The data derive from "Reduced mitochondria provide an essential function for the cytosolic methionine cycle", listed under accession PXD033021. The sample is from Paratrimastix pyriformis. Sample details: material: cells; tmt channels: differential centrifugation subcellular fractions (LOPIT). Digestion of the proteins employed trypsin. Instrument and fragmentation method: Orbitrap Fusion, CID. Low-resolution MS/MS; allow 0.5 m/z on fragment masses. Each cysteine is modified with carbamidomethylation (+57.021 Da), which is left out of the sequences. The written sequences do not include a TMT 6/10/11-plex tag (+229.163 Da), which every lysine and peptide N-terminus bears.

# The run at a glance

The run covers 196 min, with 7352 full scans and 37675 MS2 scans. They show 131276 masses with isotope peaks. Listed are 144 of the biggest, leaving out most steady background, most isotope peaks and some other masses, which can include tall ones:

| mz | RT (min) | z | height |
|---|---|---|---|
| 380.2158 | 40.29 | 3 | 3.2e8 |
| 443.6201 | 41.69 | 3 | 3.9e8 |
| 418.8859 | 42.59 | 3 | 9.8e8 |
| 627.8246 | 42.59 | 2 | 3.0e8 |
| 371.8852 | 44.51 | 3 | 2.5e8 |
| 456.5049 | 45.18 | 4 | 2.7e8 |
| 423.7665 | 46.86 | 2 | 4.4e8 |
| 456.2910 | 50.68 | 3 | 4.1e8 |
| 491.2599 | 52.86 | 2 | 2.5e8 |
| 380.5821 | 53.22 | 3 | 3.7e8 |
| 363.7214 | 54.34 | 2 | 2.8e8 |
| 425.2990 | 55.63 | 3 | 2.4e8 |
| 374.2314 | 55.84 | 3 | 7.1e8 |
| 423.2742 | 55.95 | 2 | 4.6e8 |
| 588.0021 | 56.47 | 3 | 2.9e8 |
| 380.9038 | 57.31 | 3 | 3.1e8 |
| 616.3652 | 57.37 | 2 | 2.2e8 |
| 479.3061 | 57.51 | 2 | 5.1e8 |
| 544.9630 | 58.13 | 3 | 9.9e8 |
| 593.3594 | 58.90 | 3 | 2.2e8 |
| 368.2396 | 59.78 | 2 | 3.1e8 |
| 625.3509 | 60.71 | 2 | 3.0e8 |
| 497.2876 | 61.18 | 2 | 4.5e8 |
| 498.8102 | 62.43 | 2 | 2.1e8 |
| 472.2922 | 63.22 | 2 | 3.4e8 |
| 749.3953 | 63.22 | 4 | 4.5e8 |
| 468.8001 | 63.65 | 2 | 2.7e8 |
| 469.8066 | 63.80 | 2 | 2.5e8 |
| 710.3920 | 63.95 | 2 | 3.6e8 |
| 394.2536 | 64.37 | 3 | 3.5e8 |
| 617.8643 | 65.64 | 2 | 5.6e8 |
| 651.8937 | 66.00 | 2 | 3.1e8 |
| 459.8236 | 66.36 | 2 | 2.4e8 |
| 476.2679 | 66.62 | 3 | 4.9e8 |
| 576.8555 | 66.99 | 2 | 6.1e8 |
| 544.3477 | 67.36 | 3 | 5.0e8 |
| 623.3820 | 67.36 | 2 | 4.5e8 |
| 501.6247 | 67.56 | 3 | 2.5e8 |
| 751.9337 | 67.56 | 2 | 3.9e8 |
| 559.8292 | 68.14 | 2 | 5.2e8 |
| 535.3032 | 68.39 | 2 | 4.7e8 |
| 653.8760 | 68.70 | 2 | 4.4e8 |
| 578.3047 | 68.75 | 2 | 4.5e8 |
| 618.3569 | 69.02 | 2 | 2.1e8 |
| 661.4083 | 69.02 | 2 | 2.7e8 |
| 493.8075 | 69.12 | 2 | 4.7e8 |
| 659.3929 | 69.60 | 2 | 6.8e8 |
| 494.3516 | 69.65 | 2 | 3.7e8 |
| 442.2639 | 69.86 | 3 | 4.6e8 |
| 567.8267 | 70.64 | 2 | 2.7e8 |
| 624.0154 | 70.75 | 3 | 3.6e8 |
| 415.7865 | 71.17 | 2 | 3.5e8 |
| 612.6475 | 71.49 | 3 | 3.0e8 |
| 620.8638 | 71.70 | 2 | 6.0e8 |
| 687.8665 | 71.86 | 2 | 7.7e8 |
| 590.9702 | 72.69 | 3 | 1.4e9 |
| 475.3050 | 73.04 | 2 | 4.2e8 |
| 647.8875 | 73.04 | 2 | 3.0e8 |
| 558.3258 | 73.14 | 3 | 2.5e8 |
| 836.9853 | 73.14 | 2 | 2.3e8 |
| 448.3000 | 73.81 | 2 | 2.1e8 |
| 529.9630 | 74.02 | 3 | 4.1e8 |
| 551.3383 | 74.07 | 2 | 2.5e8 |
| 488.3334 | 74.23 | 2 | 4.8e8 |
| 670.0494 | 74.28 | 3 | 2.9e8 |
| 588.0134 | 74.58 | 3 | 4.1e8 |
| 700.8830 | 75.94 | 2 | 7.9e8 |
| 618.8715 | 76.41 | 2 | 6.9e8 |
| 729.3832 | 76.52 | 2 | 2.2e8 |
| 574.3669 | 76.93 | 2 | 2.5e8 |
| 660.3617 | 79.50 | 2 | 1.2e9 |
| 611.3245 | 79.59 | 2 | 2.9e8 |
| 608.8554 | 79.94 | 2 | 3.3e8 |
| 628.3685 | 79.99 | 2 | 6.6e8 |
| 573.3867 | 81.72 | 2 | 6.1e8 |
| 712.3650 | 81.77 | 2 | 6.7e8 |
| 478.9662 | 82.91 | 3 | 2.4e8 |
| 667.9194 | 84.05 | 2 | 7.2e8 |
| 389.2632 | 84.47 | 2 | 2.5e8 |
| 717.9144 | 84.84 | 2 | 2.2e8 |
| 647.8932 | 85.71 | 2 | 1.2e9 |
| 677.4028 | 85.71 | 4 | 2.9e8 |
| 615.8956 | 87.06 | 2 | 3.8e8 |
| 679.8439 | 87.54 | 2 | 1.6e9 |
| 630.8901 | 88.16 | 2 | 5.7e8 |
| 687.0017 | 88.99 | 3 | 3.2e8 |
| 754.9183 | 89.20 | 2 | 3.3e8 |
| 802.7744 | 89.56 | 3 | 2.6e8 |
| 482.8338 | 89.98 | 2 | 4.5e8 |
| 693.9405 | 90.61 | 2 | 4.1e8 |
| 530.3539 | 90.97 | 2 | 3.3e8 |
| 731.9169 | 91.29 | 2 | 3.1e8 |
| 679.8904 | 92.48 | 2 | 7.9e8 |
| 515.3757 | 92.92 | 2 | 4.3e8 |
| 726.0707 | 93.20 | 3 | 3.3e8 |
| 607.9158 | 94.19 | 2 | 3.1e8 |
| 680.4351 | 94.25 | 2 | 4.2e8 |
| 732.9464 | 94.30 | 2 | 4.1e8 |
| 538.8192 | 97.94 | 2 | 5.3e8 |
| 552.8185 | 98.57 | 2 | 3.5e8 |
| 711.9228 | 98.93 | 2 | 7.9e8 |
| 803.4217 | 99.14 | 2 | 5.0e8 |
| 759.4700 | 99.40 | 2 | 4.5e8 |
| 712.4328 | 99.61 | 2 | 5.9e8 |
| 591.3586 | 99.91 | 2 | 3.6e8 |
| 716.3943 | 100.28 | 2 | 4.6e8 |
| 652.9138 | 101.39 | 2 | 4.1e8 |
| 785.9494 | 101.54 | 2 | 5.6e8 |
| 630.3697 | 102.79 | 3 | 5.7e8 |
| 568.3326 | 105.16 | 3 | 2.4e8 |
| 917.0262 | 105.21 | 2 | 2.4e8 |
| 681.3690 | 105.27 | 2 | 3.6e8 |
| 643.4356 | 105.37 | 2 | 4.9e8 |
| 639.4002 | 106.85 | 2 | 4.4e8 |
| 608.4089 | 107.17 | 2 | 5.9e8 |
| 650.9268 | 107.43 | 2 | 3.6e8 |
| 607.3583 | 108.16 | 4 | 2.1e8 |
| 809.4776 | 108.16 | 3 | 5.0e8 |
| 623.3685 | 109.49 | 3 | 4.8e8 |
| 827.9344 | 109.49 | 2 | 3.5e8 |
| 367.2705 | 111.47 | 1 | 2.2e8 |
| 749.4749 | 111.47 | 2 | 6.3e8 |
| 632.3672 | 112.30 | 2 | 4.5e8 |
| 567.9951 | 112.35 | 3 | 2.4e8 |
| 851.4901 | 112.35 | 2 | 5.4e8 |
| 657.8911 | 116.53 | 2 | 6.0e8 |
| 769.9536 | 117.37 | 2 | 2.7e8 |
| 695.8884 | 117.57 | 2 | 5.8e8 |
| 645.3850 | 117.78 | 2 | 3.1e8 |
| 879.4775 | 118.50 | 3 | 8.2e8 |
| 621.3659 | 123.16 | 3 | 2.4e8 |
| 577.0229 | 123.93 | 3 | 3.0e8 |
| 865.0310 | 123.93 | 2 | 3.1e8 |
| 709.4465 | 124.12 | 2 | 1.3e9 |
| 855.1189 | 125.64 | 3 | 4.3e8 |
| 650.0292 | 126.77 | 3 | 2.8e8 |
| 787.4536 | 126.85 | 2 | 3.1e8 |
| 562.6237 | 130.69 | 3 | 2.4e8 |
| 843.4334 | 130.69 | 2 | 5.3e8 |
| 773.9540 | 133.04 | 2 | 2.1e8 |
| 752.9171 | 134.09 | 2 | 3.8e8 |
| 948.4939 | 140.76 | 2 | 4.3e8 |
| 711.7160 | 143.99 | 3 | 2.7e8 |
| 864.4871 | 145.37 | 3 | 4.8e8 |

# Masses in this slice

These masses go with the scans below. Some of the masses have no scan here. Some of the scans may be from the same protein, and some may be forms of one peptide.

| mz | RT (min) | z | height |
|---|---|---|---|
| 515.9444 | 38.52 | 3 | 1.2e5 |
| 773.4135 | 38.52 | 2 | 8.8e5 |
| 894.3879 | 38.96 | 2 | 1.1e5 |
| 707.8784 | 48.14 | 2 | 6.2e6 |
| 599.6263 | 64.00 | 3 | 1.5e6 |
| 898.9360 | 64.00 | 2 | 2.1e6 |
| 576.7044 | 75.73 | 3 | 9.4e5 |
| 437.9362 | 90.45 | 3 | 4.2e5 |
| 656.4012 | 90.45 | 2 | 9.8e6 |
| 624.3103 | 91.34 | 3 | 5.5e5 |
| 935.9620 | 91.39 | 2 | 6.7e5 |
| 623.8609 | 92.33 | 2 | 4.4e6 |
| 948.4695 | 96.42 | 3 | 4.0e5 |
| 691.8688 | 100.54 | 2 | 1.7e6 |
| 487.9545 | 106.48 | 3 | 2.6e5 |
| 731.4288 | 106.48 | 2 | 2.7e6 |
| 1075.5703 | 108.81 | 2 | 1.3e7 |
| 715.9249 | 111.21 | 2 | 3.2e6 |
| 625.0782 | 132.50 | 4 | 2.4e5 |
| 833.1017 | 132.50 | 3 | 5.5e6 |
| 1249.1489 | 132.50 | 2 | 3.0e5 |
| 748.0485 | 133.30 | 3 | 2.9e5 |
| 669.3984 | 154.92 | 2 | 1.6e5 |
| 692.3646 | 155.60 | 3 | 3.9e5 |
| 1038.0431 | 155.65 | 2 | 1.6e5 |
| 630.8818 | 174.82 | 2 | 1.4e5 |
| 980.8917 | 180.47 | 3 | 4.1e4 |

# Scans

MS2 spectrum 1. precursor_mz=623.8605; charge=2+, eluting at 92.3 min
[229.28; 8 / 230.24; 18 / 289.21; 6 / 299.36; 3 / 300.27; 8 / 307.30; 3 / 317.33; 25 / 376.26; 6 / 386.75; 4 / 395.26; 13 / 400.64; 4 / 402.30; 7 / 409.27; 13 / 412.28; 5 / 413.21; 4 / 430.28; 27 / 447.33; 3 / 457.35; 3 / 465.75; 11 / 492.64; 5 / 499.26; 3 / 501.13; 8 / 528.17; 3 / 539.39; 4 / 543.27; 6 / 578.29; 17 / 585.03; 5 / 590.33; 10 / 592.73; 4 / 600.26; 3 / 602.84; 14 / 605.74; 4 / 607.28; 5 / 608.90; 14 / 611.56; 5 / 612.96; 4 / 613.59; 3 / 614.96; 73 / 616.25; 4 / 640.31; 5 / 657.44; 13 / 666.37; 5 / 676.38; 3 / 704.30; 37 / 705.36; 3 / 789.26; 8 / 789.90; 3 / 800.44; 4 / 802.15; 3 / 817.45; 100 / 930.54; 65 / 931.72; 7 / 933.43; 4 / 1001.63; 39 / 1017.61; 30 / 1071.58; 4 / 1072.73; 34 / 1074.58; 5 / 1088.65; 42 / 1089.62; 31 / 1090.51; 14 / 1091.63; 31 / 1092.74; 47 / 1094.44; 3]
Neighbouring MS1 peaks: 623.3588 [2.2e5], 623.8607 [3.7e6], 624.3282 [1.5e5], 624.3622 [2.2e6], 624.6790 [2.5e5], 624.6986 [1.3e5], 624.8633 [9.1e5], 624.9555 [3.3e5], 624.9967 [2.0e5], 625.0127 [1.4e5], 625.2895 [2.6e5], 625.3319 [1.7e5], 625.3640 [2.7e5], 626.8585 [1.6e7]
Assignments: 657.44 is y(6), 817.45 is y(7) +C, 409.27 is y(7)^2, 930.54 is y(8) +I, 465.75 is y(8)^2, 590.33 is b(3) +SIC, 704.30 is b(4) +N, 1001.63 is b(7) +ILA, 1072.73 is b(8) +A, 300.27 is y(3)-NH3, 640.31 is y(6)-NH3, 289.21 is a(1), 402.30 is a(2), 676.38 is a(4), 317.33 is y(3) or b(1), 430.28 is b(2) or y(4), 614.96 is p-H2O^2, 705.36 is b(4) isotope, 931.72 is y(8) isotope
Candidate: SICNILAAR
Confidence: confident
From: EamA family transporter (PAPYR_8953, A0ABQ8UD43)

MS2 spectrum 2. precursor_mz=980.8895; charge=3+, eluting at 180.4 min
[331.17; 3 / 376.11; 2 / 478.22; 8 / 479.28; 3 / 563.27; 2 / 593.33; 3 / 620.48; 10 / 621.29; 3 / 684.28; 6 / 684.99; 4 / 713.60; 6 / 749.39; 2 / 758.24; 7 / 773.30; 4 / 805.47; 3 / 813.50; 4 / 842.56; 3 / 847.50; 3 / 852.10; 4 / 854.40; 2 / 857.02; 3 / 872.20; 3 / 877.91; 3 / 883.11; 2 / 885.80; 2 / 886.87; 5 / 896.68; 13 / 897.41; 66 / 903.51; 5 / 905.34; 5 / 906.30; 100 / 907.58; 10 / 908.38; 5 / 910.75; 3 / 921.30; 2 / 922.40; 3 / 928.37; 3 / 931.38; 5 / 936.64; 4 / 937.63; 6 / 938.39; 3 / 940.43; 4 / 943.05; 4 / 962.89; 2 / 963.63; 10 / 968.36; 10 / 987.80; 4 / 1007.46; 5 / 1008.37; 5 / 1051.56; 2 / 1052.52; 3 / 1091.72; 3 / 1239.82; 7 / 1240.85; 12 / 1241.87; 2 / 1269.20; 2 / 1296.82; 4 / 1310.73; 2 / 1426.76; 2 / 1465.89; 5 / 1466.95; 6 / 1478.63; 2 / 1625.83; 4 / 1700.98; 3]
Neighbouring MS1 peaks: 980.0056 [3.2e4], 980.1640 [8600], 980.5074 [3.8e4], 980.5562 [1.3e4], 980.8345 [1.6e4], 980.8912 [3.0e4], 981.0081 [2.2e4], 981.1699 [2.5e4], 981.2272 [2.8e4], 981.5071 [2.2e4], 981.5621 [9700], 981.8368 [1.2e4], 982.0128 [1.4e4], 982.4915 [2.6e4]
Assignments: 1239.82 is y(8), 620.48 is y(8)^2, 713.60 is y(9)^2 +W, 563.27 is b(3) +GYL, 1296.82 is b(10), 1700.98 is b(13) +AFW, 963.63 is b(15)^2 +PQ
Candidate: GYLPIQQGPLAFWPQEPLLWK via the M+1 peak
Confidence: doubtful
Close rivals: GYLPIQQGPLAFWPQ[Deamidated]EPLLWK (doubtful)
Either deamidation, or the instrument picked a heavier isotope.
From: Inner dynein arm light chain (PAPYR_2987, A0ABQ8UNJ6), if the peptide is right

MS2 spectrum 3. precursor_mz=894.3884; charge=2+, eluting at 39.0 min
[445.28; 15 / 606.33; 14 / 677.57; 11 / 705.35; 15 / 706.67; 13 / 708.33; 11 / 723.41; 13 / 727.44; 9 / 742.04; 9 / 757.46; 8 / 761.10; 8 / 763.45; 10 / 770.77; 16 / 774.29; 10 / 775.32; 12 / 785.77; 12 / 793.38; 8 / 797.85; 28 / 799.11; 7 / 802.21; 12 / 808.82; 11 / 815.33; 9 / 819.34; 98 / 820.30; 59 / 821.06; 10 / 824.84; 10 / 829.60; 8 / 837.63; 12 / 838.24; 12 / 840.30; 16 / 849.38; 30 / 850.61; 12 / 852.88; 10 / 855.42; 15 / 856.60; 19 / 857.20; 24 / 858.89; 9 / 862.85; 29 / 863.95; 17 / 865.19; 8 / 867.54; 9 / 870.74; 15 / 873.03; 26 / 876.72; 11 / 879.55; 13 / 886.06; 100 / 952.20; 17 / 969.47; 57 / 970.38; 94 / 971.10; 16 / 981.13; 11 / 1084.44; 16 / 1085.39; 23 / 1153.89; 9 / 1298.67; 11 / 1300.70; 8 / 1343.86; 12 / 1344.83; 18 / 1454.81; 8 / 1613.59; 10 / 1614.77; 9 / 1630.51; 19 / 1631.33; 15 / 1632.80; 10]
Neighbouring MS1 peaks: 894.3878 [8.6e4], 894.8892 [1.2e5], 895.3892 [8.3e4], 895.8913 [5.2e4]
Assignments: 708.33 is y(7), 969.47 is y(9) +CT, 1084.44 is y(10) +D, 445.28 is b(2) +SQ, 819.34 is b(5) +CVD, 1613.59 is b(13), 1454.81 is y(13)-NH3, 820.30 is b(5) isotope, 1614.77 is b(13) isotope
Candidate: SQCVDCTGCSGTAR
Confidence: fairly confident
From: Uncharacterized protein (PAPYR_3501, A0ABQ8UQY1)

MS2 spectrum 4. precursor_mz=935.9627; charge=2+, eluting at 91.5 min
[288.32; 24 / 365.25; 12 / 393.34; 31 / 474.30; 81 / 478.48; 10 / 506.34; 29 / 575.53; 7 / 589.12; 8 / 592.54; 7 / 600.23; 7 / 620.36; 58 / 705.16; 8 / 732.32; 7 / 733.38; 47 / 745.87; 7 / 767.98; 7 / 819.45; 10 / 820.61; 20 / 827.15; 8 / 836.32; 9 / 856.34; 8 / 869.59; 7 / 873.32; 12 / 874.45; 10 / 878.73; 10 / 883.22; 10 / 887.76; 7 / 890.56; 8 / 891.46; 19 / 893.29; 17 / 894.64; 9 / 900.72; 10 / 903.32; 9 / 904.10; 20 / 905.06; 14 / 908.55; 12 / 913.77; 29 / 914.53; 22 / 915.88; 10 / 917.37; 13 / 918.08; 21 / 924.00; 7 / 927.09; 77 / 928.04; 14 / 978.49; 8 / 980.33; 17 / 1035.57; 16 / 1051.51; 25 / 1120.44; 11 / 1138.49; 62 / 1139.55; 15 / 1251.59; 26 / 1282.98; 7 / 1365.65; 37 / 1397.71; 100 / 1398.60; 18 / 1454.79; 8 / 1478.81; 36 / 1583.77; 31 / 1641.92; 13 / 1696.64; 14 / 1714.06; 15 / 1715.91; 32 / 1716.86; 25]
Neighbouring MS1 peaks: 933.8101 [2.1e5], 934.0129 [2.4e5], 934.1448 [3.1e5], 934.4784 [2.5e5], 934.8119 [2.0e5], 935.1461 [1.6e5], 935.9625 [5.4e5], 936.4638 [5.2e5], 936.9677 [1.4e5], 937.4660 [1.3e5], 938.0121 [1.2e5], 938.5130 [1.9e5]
Assignments: 288.32 is y(2) +IR, 474.30 is y(4) +GE, 836.32 is y(7) +SCD, 893.29 is y(8) +G, 980.33 is y(9) +S, 1051.51 is y(10) +A, 1138.49 is y(11) +S, 1251.59 is y(12) +I, 1365.65 is y(13) +N, 1478.81 is y(14) +L, 393.34 is b(1) +Y, 506.34 is b(2) +L, 620.36 is b(3) +N, 733.38 is b(4) +I, 820.61 is b(5) +S, 891.46 is b(6) +A, 978.49 is b(7) +S, 1035.57 is b(8) +G, 1397.71 is b(11) +SCD, 1454.79 is b(12) +G, 1583.77 is b(13) +E, 732.32 is y(6)-NH3, 819.45 is y(7)-NH3, 1120.44 is y(11)-H2O, 365.25 is a(1), 478.48 is a(2), 592.54 is a(3), 927.09 is p-H2O^2, 1139.55 is y(11) isotope, 1398.60 is b(11) isotope
Candidate: YLNISASGSCDGEIR
Confidence: confident
From: DDB1- and CUL4-associated factor 13 (PAPYR_241, A0ABQ8V1Q6)

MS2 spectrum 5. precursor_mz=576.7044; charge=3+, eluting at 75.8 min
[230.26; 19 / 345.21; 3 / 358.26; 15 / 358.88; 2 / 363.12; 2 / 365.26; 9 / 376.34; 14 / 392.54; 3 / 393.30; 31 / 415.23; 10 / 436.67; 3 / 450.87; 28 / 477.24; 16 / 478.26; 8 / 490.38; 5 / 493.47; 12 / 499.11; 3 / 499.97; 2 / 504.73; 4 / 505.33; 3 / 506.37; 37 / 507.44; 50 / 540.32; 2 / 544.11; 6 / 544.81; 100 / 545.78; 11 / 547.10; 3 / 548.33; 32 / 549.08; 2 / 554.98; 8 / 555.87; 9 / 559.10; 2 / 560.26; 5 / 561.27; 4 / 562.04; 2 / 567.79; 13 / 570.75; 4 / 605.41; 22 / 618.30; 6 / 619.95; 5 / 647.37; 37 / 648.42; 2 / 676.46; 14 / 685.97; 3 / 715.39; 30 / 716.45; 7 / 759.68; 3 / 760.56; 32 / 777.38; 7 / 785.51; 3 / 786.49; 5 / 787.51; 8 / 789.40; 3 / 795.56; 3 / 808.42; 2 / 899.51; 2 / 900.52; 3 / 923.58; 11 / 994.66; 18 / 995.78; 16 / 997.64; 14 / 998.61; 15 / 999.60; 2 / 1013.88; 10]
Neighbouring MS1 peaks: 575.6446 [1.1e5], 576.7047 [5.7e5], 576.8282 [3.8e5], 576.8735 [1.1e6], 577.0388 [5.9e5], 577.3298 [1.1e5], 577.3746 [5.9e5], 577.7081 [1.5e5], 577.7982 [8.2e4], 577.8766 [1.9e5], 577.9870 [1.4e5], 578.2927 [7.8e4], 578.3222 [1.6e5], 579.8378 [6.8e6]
Assignments: 376.34 is y(1) +K, 490.38 is y(2) +N, 618.30 is y(4) +GA, 715.39 is y(5) +P, 899.51 is y(7) +AL, 900.52 is b(4), 1013.88 is b(5) +L, 507.44 is b(5)^2, 555.87 is b(6)^2 +P, 619.95 is b(8)^2 +GA, 358.26 is y(5)^2 or y(1)-H2O, 415.23 is y(6)^2 or b(3)^2, 716.45 is y(5) isotope
Candidate: KLEALPGANK
Confidence: confident
From: FYR N-terminal domain-containing protein (PAPYR_10610, A0ABQ8U5L4)

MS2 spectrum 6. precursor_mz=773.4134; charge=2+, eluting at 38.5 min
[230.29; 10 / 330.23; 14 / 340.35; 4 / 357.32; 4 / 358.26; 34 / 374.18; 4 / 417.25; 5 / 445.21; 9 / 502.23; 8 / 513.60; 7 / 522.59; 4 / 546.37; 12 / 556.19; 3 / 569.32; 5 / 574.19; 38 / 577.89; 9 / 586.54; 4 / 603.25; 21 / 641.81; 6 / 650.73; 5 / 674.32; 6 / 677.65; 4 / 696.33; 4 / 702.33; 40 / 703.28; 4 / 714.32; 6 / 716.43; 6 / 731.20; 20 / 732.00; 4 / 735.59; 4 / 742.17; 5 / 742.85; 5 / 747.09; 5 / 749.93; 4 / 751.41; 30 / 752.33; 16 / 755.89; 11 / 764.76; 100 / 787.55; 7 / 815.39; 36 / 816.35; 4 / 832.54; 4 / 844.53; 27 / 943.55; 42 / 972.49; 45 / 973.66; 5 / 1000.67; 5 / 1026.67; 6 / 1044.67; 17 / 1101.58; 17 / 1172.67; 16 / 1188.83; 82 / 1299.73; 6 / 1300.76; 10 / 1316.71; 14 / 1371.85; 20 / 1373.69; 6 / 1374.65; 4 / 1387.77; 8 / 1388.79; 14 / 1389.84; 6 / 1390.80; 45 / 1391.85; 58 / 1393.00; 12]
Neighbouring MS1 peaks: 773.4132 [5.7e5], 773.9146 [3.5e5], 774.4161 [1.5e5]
Assignments: 374.18 is y(3) +QAR, 502.23 is y(4) +Q, 603.25 is y(5) +T, 731.20 is y(6) +Q, 844.53 is y(7) +L, 972.49 is y(8) +Q, 1101.58 is y(9) +E, 1188.83 is y(10) +S, 358.26 is b(1) +Q, 445.21 is b(2) +S, 574.19 is b(3) +E, 702.33 is b(4) +Q, 815.39 is b(5) +L, 943.55 is b(6) +Q, 1044.67 is b(7) +T, 1172.67 is b(8) +Q, 1300.76 is b(9) +Q, 1371.85 is b(10) +A, 714.32 is y(6)-NH3, 556.19 is b(3)-H2O, 1026.67 is b(7)-H2O, 330.23 is a(1), 417.25 is a(2), 546.37 is a(3), 674.32 is a(4), 787.55 is a(5), 764.76 is p-H2O^2, 703.28 is b(4) isotope, 816.35 is b(5) isotope, 973.66 is y(8) isotope
Candidate: QSEQLQTQQAR
Confidence: confident
From: DDB1- and CUL4-associated factor 13 (PAPYR_241, A0ABQ8V1Q6)

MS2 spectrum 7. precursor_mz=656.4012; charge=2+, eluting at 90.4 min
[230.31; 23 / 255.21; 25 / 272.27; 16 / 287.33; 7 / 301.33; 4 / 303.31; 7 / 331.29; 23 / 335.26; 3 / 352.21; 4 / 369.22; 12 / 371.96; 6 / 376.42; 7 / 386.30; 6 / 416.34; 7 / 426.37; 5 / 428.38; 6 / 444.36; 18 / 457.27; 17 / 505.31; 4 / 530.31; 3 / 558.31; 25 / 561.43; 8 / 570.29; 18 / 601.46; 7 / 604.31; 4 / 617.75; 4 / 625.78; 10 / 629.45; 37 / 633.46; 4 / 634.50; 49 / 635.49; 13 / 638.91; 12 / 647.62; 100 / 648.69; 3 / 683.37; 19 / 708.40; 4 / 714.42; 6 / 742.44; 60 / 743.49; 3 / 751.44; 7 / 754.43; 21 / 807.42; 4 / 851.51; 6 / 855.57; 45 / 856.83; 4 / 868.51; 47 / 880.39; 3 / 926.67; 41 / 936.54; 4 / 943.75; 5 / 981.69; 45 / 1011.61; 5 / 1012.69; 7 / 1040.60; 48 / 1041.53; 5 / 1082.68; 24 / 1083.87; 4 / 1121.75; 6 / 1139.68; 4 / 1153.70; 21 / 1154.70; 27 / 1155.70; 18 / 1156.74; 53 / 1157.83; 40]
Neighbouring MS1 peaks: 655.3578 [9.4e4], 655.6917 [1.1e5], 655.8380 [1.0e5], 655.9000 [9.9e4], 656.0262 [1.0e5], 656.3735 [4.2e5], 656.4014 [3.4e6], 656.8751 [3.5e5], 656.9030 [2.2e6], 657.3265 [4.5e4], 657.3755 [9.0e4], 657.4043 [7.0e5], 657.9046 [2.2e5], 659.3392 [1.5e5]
Assignments: 272.27 is y(2) +PR, 386.30 is y(3) +N, 457.27 is y(4) +A, 570.29 is y(5) +I, 683.37 is y(6) +L, 754.43 is y(7) +A, 868.51 is y(8) +N, 981.69 is y(9) +L, 331.29 is b(1) +T, 444.36 is b(2) +L, 558.31 is b(3) +N, 629.45 is b(4) +A, 742.44 is b(5) +L, 855.57 is b(6) +I, 926.67 is b(7) +A, 1040.60 is b(8) +N, 255.21 is y(2)-NH3, 369.22 is y(3)-NH3, 851.51 is y(8)-NH3, 426.37 is b(2)-H2O, 303.31 is a(1), 416.34 is a(2), 530.31 is a(3), 601.46 is a(4), 1012.69 is a(8), 647.62 is p-H2O^2, 743.49 is b(5) isotope, 1041.53 is b(8) isotope
Candidate: TLNALIANPR
Confidence: confident
From: FYR N-terminal domain-containing protein (PAPYR_10610, A0ABQ8U5L4)

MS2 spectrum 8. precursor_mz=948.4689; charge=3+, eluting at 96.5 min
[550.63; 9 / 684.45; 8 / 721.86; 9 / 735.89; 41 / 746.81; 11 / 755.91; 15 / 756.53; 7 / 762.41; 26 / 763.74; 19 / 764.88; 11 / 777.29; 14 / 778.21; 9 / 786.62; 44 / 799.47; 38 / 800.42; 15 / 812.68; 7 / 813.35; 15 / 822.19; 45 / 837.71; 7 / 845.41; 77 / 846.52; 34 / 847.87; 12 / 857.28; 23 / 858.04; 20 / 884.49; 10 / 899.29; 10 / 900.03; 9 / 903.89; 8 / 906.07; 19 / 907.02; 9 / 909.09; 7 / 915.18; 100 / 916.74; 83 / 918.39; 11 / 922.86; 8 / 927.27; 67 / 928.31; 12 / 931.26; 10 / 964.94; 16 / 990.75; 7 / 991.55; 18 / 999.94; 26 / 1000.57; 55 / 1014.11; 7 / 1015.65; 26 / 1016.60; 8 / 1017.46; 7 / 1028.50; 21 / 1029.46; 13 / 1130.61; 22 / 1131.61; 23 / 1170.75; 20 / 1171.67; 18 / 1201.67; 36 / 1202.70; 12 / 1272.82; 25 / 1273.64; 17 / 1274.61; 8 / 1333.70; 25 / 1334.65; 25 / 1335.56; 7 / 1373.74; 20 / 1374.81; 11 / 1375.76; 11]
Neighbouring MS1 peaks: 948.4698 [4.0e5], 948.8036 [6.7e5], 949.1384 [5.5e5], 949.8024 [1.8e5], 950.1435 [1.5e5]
Assignments: 845.41 is y(8), 916.74 is y(9) +A, 1015.65 is y(10) +V, 1130.61 is y(11) +D, 1201.67 is y(12) +A, 1272.82 is y(13) +A, 1373.74 is y(14) +T, 755.91 is y(15)^2 +H, 837.71 is y(16)^2 +Y, 684.45 is b(4), 799.47 is b(5) +D, 1028.50 is b(8) +GGD, 1170.75 is b(10) +AA, 1333.70 is b(11) +Y, 735.89 is b(12)^2 +H, 786.62 is b(13)^2 +T, 822.19 is b(14)^2 +A, 915.18 is b(16)^2 +AD, 964.94 is b(17)^2 +V, 999.94 is b(18)^2 +A, 1014.11 is y(21)-H2O^2, 906.07 is b(16)-H2O^2, 800.42 is b(5) isotope, 846.52 is y(8) isotope, 1016.60 is y(10) isotope, 1029.46 is b(8) isotope, 1171.67 is b(10) isotope, 1202.70 is y(12) isotope, 1273.64 is y(13) isotope, 1334.65 is b(11) isotope, 1374.81 is y(14) isotope
Candidate: VNQLDGGDAAYHTAADVAPGATCLAR
Confidence: confident
From: Inner dynein arm light chain (PAPYR_2987, A0ABQ8UNJ6)

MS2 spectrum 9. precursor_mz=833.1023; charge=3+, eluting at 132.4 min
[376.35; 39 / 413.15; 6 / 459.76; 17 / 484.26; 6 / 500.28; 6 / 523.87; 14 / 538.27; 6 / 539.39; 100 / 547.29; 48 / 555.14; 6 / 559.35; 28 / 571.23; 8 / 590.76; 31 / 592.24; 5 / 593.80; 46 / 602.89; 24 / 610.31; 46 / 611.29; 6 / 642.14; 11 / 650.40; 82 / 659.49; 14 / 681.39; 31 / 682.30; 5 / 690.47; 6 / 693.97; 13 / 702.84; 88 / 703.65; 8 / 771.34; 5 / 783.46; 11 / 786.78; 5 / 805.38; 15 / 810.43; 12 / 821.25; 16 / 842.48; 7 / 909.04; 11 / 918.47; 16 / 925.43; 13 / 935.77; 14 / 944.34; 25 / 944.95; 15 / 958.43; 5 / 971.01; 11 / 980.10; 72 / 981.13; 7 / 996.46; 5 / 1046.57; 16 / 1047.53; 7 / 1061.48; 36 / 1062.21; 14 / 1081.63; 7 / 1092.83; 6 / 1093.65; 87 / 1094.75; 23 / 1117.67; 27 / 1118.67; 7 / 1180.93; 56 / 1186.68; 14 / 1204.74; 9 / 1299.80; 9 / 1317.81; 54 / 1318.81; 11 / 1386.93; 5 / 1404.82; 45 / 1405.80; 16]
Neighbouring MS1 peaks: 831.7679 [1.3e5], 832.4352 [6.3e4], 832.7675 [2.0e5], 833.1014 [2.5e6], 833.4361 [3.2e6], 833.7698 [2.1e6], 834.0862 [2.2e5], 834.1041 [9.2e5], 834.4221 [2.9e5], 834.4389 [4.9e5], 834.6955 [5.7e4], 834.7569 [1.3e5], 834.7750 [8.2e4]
Assignments: 376.35 is y(1) +K, 539.39 is y(2) +Y, 610.31 is y(3) +A, 681.39 is y(4) +A, 810.43 is y(5) +E, 925.43 is y(6) +D, 996.46 is y(7) +A, 1093.65 is y(8) +P, 590.76 is y(9)^2 +S, 690.47 is b(4), 805.38 is b(5) +D, 918.47 is b(6) +L, 459.76 is b(6)^2, 1046.57 is b(7) +Q, 523.87 is b(7)^2, 1117.67 is b(8) +A, 559.35 is b(8)^2, 1204.74 is b(9) +S, 602.89 is b(9)^2, 1317.81 is b(10) +L, 659.49 is b(10)^2, 1404.82 is b(11) +S, 702.84 is b(11)^2, 909.04 is b(15)^2, 944.34 is b(16)^2 +A, 980.10 is b(17)^2 +A, 1061.48 is b(18)^2 +Y, 1186.68 is b(9)-H2O, 593.80 is b(9)-H2O^2, 650.40 is b(10)-H2O^2, 693.97 is b(11)-H2O^2, 935.77 is b(16)-H2O^2, 971.01 is b(17)-H2O^2, 547.29 is a(3) or y(8)^2, 611.29 is y(3) isotope, 682.30 is y(4) isotope, 1047.53 is b(7) isotope, 1094.75 is y(8) isotope, 1118.67 is b(8) isotope, 1318.81 is b(10) isotope, 1405.80 is b(11) isotope
Candidate: LTMDDLQASLSPADEAAYK
Confidence: confident
From: Zeta toxin (PAPYR_9792, A0ABQ8U7K6)

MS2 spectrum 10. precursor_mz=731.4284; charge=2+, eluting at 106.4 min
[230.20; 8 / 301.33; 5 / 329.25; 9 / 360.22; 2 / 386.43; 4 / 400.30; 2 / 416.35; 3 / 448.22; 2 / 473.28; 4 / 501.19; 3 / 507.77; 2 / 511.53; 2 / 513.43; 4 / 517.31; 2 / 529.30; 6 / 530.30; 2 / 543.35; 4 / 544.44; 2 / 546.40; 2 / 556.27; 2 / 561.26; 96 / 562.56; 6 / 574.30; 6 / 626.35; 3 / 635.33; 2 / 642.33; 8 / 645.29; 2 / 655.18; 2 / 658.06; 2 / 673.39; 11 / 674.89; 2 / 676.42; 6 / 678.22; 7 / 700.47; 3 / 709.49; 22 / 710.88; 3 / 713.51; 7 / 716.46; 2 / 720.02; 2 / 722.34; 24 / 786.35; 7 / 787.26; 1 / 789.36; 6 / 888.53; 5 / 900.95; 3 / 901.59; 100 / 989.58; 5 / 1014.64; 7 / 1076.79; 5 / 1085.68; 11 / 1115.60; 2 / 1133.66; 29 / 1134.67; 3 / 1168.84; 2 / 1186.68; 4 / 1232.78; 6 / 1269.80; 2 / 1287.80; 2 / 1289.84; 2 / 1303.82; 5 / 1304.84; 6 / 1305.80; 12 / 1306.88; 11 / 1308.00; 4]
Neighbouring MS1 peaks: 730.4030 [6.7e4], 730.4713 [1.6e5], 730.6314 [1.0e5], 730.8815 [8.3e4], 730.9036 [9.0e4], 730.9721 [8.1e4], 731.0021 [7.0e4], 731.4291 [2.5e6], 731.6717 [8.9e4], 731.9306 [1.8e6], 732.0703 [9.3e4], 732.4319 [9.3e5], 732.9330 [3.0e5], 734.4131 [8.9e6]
Assignments: 448.22 is y(4), 561.26 is y(5) +L, 676.42 is y(6) +D, 789.36 is y(7) +L, 888.53 is y(8) +V, 989.58 is y(9) +T, 1133.66 is y(11) +GS, 329.25 is b(1) +V, 473.28 is b(3) +GS, 574.30 is b(4) +T, 673.39 is b(5) +V, 901.59 is b(7) +LD, 1014.64 is b(8) +L, 1085.68 is b(9) +A, 1186.68 is b(10) +T, 1287.80 is b(11) +T, 543.35 is y(5)-H2O, 1115.60 is y(11)-H2O, 301.33 is a(1), 546.40 is a(4), 722.34 is p-H2O^2, 544.44 is y(5)-H2O isotope, 1134.67 is y(11) isotope
Candidate: VGSTVLDLATTR
Confidence: confident
From: Uncharacterized protein (PAPYR_5158, A0ABQ8UI33)

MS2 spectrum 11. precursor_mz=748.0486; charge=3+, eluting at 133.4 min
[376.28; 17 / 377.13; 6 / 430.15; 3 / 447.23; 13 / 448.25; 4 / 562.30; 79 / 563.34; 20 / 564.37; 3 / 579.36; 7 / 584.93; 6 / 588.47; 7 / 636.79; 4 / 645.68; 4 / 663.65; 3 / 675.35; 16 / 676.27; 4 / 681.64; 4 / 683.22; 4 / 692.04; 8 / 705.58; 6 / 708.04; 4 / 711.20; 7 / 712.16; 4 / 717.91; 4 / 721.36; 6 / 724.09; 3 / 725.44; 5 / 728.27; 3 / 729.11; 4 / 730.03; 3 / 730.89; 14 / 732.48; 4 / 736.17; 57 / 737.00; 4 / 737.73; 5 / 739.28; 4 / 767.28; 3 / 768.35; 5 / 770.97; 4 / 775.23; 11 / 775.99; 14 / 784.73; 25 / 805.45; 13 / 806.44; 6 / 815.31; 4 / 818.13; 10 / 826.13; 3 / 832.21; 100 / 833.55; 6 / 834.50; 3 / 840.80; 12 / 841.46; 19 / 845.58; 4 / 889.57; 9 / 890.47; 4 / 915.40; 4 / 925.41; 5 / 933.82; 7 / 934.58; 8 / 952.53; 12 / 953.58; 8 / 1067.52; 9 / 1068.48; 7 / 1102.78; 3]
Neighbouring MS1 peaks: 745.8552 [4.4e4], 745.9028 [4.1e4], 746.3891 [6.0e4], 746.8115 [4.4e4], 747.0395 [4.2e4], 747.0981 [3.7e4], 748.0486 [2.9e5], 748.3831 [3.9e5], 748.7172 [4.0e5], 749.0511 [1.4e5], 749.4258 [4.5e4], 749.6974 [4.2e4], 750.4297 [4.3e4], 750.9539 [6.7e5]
Assignments: no ion series assigned
Candidate: unknown

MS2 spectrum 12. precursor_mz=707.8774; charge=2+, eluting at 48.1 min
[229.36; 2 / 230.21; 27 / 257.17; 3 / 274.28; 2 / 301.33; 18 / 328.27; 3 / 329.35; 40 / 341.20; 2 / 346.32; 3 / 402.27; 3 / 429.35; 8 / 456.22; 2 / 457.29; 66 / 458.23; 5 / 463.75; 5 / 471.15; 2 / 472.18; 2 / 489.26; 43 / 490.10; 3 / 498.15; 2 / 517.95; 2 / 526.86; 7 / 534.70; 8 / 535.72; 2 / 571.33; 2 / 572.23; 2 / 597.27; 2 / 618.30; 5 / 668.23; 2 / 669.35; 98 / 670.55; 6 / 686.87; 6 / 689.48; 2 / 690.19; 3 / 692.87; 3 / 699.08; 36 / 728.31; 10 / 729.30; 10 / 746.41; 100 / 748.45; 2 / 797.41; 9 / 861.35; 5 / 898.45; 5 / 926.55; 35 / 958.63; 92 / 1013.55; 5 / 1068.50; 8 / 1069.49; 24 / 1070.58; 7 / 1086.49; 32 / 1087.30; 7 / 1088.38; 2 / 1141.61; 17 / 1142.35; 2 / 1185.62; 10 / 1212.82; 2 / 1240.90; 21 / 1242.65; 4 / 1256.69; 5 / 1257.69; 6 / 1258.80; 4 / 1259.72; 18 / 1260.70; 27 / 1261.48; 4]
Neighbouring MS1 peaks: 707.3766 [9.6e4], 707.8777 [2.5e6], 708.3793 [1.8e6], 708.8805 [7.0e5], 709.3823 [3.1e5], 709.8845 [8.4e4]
Assignments: 274.28 is y(2) +VR, 402.27 is y(4) +GA, 489.26 is y(5) +S, 618.30 is y(6) +E, 746.41 is y(7) +Q, 861.35 is y(8) +D, 958.63 is y(9) +P, 1086.49 is y(10) +Q, 329.35 is b(1) +V, 457.29 is b(2) +Q, 669.35 is b(4) +PD, 797.41 is b(5) +Q, 926.55 is b(6) +E, 1013.55 is b(7) +S, 1070.58 is b(8) +G, 1141.61 is b(9) +A, 257.17 is y(2)-NH3, 328.27 is y(3)-NH3, 728.31 is y(7)-H2O, 729.30 is y(7)-NH3, 1068.50 is y(10)-H2O, 1069.49 is y(10)-NH3, 301.33 is a(1), 429.35 is a(2), 699.08 is p-H2O^2, 458.23 is b(2) isotope, 490.10 is y(5) isotope, 1087.30 is y(10) isotope
Candidate: VQPDQESGAVR
Confidence: confident
From: 18S rRNA biogenesis protein (PAPYR_6717, A0ABQ8UEM5)

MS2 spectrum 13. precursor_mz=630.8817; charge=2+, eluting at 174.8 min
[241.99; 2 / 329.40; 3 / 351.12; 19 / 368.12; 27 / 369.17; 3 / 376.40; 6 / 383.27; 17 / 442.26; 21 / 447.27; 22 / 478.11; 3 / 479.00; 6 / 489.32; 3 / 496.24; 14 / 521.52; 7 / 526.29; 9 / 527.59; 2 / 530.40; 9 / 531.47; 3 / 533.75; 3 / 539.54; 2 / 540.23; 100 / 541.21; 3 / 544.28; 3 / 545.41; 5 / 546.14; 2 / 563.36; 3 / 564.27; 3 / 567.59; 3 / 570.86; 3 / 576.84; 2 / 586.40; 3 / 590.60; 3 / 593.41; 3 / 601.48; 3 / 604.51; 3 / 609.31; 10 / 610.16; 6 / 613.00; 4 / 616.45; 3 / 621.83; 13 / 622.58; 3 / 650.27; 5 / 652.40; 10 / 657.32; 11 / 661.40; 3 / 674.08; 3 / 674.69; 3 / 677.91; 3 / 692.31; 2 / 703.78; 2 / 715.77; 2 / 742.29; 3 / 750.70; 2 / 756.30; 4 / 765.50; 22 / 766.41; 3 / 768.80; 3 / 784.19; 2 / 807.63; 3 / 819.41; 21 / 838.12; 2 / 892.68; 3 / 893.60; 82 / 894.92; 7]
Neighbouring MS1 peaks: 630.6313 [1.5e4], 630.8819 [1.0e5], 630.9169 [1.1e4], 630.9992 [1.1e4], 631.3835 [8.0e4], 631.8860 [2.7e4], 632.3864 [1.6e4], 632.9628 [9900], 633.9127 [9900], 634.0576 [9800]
Assignments: 368.12 is y(2) +WY, 496.24 is y(3) +Q, 609.31 is y(4) +I, 819.41 is y(6) +PI, 442.26 is b(2) +IV, 652.40 is b(4) +PI, 765.50 is b(5) +I, 893.60 is b(6) +Q, 351.12 is y(2)-NH3, 621.83 is p-H2O^2, 369.17 is y(2) isotope, 766.41 is b(5) isotope
Candidate: IVPIIQWY
Confidence: confident
From: Uncharacterized protein (PAPYR_5158, A0ABQ8UI33)

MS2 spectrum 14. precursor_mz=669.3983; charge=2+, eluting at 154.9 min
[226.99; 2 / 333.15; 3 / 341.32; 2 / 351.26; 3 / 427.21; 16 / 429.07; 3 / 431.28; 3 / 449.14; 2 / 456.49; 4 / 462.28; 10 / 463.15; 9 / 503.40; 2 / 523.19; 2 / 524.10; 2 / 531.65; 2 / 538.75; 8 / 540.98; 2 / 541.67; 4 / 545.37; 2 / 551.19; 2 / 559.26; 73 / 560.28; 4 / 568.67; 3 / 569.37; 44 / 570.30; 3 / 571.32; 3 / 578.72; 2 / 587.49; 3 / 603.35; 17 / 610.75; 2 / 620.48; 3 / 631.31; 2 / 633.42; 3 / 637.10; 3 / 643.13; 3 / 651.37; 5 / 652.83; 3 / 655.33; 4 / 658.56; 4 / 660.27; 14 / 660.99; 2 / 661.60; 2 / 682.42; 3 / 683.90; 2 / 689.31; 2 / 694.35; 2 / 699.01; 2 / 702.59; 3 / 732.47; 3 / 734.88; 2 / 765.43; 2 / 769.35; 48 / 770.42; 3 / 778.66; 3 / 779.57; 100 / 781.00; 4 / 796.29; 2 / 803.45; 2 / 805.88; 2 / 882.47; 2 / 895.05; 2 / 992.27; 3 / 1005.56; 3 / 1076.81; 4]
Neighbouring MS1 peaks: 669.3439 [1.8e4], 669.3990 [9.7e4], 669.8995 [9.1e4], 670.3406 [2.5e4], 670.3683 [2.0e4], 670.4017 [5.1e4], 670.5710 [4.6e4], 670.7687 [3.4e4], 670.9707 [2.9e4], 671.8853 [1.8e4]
Assignments: 333.15 is y(3) +AEN, 462.28 is y(4) +E, 559.26 is y(5) +P, 769.35 is y(7) +PI, 882.47 is y(8) +I, 456.49 is b(2) +LL, 569.37 is b(3) +I, 779.57 is b(5) +PI, 1005.56 is b(7) +PE, 1076.81 is b(8) +A, 655.33 is y(6)-NH3, 660.27 is p-H2O^2, 560.28 is y(5) isotope, 570.30 is b(3) isotope, 770.42 is y(7) isotope
Candidate: LLIPIPEAEN
Confidence: confident
From: Branchpoint-bridging protein (PAPYR_5399, A0ABQ8UMD6)

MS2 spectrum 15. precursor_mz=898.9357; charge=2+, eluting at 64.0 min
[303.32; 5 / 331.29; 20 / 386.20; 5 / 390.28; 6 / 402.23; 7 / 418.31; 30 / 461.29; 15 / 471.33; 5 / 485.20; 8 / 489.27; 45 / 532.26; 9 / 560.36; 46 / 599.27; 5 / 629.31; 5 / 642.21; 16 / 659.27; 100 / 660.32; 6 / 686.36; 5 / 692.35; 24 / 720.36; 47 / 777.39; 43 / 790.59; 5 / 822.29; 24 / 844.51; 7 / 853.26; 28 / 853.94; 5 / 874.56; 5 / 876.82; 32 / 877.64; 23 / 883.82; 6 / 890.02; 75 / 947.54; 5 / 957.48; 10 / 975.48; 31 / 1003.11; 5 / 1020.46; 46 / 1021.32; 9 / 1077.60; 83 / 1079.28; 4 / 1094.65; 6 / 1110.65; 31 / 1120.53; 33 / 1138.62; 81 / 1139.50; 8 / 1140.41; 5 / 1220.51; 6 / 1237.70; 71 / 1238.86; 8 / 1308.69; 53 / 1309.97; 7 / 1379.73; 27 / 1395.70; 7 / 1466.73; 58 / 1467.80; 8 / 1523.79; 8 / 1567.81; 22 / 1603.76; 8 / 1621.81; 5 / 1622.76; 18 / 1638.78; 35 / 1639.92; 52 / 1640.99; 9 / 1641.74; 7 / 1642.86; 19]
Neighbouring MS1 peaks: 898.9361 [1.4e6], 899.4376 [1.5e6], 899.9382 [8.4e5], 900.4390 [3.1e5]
Assignments: 402.23 is y(4), 659.27 is y(6) +PC, 822.29 is y(7) +Y, 1020.46 is y(9) +PT, 1077.60 is y(10) +G, 1237.70 is y(11) +C, 1308.69 is y(12) +A, 1379.73 is y(13) +A, 1466.73 is y(14) +S, 418.31 is b(2) +TS, 489.27 is b(3) +A, 560.36 is b(4) +A, 720.36 is b(5) +C, 777.39 is b(6) +G, 874.56 is b(7) +P, 975.48 is b(8) +T, 1138.62 is b(9) +Y, 1395.70 is b(11) +PC, 1523.79 is b(13) +AG, 1622.76 is b(14) +V, 1220.51 is y(11)-NH3, 471.33 is b(3)-H2O, 957.48 is b(8)-H2O, 1120.53 is b(9)-H2O, 303.32 is a(1), 390.28 is a(2), 461.29 is a(3), 532.26 is a(4), 692.35 is a(5), 947.54 is a(8), 331.29 is y(3) or b(1), 890.02 is p-H2O^2, 660.32 is y(6) isotope, 1021.32 is y(9) isotope, 1139.50 is b(9) isotope, 1238.86 is y(11) isotope, 1467.80 is y(14) isotope
Candidate: TSAACGPTYPCAGVR
Confidence: confident
From: Uncharacterized protein (PAPYR_3501, A0ABQ8UQY1)

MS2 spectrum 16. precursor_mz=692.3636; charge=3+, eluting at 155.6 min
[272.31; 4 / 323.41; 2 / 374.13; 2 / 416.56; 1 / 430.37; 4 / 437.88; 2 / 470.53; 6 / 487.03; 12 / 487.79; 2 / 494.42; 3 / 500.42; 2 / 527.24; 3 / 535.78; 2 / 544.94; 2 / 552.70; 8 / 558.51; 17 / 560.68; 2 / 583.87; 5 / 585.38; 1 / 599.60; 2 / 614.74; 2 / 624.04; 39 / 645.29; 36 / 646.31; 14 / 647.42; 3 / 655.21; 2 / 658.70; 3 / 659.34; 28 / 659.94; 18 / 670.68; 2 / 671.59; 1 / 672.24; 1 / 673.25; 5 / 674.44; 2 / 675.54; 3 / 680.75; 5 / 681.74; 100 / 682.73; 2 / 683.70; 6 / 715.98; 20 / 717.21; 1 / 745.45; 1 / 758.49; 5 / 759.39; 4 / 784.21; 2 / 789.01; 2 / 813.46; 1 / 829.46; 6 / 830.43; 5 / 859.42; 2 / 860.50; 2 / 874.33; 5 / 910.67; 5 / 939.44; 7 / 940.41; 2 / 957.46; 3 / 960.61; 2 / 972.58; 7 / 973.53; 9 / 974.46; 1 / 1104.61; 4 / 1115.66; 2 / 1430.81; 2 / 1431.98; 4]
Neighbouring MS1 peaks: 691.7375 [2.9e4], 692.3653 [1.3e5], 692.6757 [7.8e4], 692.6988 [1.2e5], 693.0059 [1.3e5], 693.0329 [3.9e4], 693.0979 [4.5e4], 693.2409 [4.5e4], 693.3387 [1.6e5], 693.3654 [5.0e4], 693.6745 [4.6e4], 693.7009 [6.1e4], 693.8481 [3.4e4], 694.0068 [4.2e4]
Assignments: 272.31 is y(2) +PR, 645.29 is y(5) +PFE, 323.41 is y(5)^2, 758.49 is y(6) +L, 829.46 is y(7) +A, 673.25 is b(5), 859.42 is b(6) +W, 1115.66 is b(8) +QQ, 558.51 is b(8)^2, 624.04 is b(9)^2 +M, 659.34 is b(10)^2 +A, 1430.81 is b(11) +L, 715.98 is b(11)^2, 527.24 is b(3)-H2O, 646.31 is y(5) isotope, 674.44 is b(5) isotope
Candidate: ALMGAWQQMALPFEPR
Confidence: fairly confident
From: Uncharacterized protein (PAPYR_5158, A0ABQ8UI33)

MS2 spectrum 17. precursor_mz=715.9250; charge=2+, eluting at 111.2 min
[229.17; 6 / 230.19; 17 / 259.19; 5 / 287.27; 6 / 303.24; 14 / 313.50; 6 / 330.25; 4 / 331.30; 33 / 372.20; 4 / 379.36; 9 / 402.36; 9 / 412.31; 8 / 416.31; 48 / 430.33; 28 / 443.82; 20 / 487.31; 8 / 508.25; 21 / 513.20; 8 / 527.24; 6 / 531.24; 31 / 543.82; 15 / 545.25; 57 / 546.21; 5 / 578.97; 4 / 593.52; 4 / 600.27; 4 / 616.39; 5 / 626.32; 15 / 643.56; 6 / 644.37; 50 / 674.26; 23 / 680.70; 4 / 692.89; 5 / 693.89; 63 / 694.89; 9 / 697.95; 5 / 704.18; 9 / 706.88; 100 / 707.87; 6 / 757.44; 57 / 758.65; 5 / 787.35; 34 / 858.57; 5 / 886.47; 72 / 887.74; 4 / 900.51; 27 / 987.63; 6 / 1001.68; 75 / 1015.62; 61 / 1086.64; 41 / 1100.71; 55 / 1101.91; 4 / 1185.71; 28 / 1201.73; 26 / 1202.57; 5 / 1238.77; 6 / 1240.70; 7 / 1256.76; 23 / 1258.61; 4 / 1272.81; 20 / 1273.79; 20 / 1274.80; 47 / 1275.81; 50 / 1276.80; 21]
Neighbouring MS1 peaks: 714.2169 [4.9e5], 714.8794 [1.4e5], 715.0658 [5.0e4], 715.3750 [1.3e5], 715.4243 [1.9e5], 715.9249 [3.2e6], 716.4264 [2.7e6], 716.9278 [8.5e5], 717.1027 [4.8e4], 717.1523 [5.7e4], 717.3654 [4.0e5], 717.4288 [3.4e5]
Assignments: 416.31 is y(4), 545.25 is y(5) +E, 674.26 is y(6) +E, 787.35 is y(7) +L, 900.51 is y(8) +L, 1001.68 is y(9) +T, 1100.71 is y(10) +V, 331.30 is b(1) +T, 430.33 is b(2) +V, 531.24 is b(3) +T, 644.37 is b(4) +L, 757.44 is b(5) +L, 886.47 is b(6) +E, 1015.62 is b(7) +E, 1086.64 is b(8) +A, 1185.71 is b(9) +V, 1256.76 is b(10) +A, 229.17 is y(2)-NH3, 527.24 is y(5)-H2O, 412.31 is b(2)-H2O, 513.20 is b(3)-H2O, 626.32 is b(4)-H2O, 1238.77 is b(10)-H2O, 303.24 is a(1), 402.36 is a(2), 616.39 is a(4), 858.57 is a(6), 987.63 is a(7), 706.88 is p-H2O^2, 546.21 is y(5) isotope
Candidate: TVTLLEEAVAR
Confidence: confident
From: Uncharacterized protein (PAPYR_5158, A0ABQ8UI33)

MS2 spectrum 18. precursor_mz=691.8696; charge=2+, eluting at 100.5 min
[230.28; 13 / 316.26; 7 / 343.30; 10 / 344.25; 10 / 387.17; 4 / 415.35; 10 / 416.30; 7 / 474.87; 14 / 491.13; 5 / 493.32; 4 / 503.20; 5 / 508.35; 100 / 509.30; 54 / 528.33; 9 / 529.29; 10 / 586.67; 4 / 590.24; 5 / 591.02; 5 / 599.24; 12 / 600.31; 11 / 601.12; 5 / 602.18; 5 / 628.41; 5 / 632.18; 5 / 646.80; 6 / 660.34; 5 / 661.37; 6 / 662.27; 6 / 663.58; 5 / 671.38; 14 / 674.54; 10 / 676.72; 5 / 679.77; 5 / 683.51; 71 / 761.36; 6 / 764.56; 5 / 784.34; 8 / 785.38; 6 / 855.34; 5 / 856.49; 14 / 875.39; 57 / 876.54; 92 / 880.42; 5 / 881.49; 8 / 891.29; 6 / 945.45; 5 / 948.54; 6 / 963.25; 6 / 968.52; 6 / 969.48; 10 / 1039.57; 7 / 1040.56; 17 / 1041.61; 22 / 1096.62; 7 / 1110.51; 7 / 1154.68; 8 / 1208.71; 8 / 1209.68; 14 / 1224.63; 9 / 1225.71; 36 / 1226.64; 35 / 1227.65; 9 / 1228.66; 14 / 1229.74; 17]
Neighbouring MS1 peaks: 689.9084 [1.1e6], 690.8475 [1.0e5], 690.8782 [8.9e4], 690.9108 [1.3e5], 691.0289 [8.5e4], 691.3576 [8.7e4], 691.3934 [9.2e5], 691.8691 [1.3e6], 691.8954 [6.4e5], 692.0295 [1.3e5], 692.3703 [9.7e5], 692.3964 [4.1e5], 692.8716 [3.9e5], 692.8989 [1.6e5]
Assignments: 508.35 is y(4), 880.42 is y(8), 1040.56 is y(9) +C, 343.30 is b(1) +I, 503.20 is b(2) +C, 590.24 is b(3) +S, 875.39 is b(6) +VAD, 1208.71 is b(9) +SFV, 671.38 is b(4)-H2O, 661.37 is a(4)
Candidate: ICSVADSFVR
Confidence: fairly confident
From: Uncharacterized protein (PAPYR_3501, A0ABQ8UQY1)

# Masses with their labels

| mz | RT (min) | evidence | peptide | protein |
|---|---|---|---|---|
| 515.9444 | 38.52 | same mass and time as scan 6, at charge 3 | QSEQLQTQQAR | DDB1- and CUL4-associated factor 13 (A0ABQ8V1Q6) |
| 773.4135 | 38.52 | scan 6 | QSEQLQTQQAR | DDB1- and CUL4-associated factor 13 (A0ABQ8V1Q6) |
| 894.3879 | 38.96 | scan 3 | SQCVDCTGCSGTAR | Uncharacterized protein (A0ABQ8UQY1) |
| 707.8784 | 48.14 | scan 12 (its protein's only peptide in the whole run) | VQPDQESGAVR | 18S rRNA biogenesis protein (A0ABQ8UEM5) (rests on one peptide) |
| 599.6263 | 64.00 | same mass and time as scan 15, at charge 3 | TSAACGPTYPCAGVR | Uncharacterized protein (A0ABQ8UQY1) |
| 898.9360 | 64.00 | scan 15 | TSAACGPTYPCAGVR | Uncharacterized protein (A0ABQ8UQY1) |
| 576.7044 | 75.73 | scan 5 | KLEALPGANK | FYR N-terminal domain-containing protein (A0ABQ8U5L4) |
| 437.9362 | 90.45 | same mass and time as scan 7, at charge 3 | TLNALIANPR | FYR N-terminal domain-containing protein (A0ABQ8U5L4) |
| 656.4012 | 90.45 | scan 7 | TLNALIANPR | FYR N-terminal domain-containing protein (A0ABQ8U5L4) |
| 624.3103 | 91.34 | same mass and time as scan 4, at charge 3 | YLNISASGSCDGEIR | DDB1- and CUL4-associated factor 13 (A0ABQ8V1Q6) |
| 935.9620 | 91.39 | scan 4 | YLNISASGSCDGEIR | DDB1- and CUL4-associated factor 13 (A0ABQ8V1Q6) |
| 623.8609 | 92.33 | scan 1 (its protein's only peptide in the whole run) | SICNILAAR | EamA family transporter (A0ABQ8UD43) (rests on one peptide) |
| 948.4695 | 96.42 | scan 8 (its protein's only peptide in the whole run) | VNQLDGGDAAYHTAADVAPGATCLAR | Inner dynein arm light chain (A0ABQ8UNJ6) (rests on one peptide) |
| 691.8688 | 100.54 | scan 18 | ICSVADSFVR | Uncharacterized protein (A0ABQ8UQY1) |
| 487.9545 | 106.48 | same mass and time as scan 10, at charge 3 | VGSTVLDLATTR | Uncharacterized protein (A0ABQ8UI33) |
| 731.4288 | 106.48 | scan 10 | VGSTVLDLATTR | Uncharacterized protein (A0ABQ8UI33) |
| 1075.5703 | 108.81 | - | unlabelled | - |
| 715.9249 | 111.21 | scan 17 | TVTLLEEAVAR | Uncharacterized protein (A0ABQ8UI33) |
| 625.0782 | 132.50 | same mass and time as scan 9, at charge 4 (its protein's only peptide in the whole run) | LTMDDLQASLSPADEAAYK | Zeta toxin (A0ABQ8U7K6) (rests on one peptide) |
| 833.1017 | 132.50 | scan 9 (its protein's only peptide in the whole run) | LTMDDLQASLSPADEAAYK | Zeta toxin (A0ABQ8U7K6) (rests on one peptide) |
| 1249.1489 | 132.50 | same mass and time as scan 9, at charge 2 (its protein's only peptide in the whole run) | LTMDDLQASLSPADEAAYK | Zeta toxin (A0ABQ8U7K6) (rests on one peptide) |
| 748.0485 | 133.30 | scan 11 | unlabelled | - |
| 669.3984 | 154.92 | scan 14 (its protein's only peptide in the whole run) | LLIPIPEAEN | Branchpoint-bridging protein (A0ABQ8UMD6) (rests on one peptide) |
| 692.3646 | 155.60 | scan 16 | ALMGAWQQMALPFEPR | Uncharacterized protein (A0ABQ8UI33) |
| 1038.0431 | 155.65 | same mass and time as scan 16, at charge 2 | ALMGAWQQMALPFEPR | Uncharacterized protein (A0ABQ8UI33) |
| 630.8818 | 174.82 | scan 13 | IVPIIQWY | Uncharacterized protein (A0ABQ8UI33) |
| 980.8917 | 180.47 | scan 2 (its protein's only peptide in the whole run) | GYLPIQQGPLAFWPQEPLLWK via the M+1 peak (only a guess) | Inner dynein arm light chain (A0ABQ8UNJ6), if the peptide is right (rests on one peptide) |

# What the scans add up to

- Scans 3, 15 and 18: 3 peptides of Uncharacterized protein (PAPYR_3501, A0ABQ8UQY1). These scans cover residues 285-298, 334-348 and 668-677 of its 830 residues.
- Scans 4 and 6: 2 peptides of DDB1- and CUL4-associated factor 13 (PAPYR_241, A0ABQ8V1Q6). These scans cover residues 70-84 and 151-161 of its 595 residues.
- Scans 5 and 7: 2 peptides of FYR N-terminal domain-containing protein (PAPYR_10610, A0ABQ8U5L4). These scans cover residues 228-237 and 258-267 of its 283 residues.
- Scans 10, 13, 16 and 17: 4 peptides of Uncharacterized protein (PAPYR_5158, A0ABQ8UI33). These scans cover residues 18-28, 43-54, 99-106 and 255-270 of its 492 residues.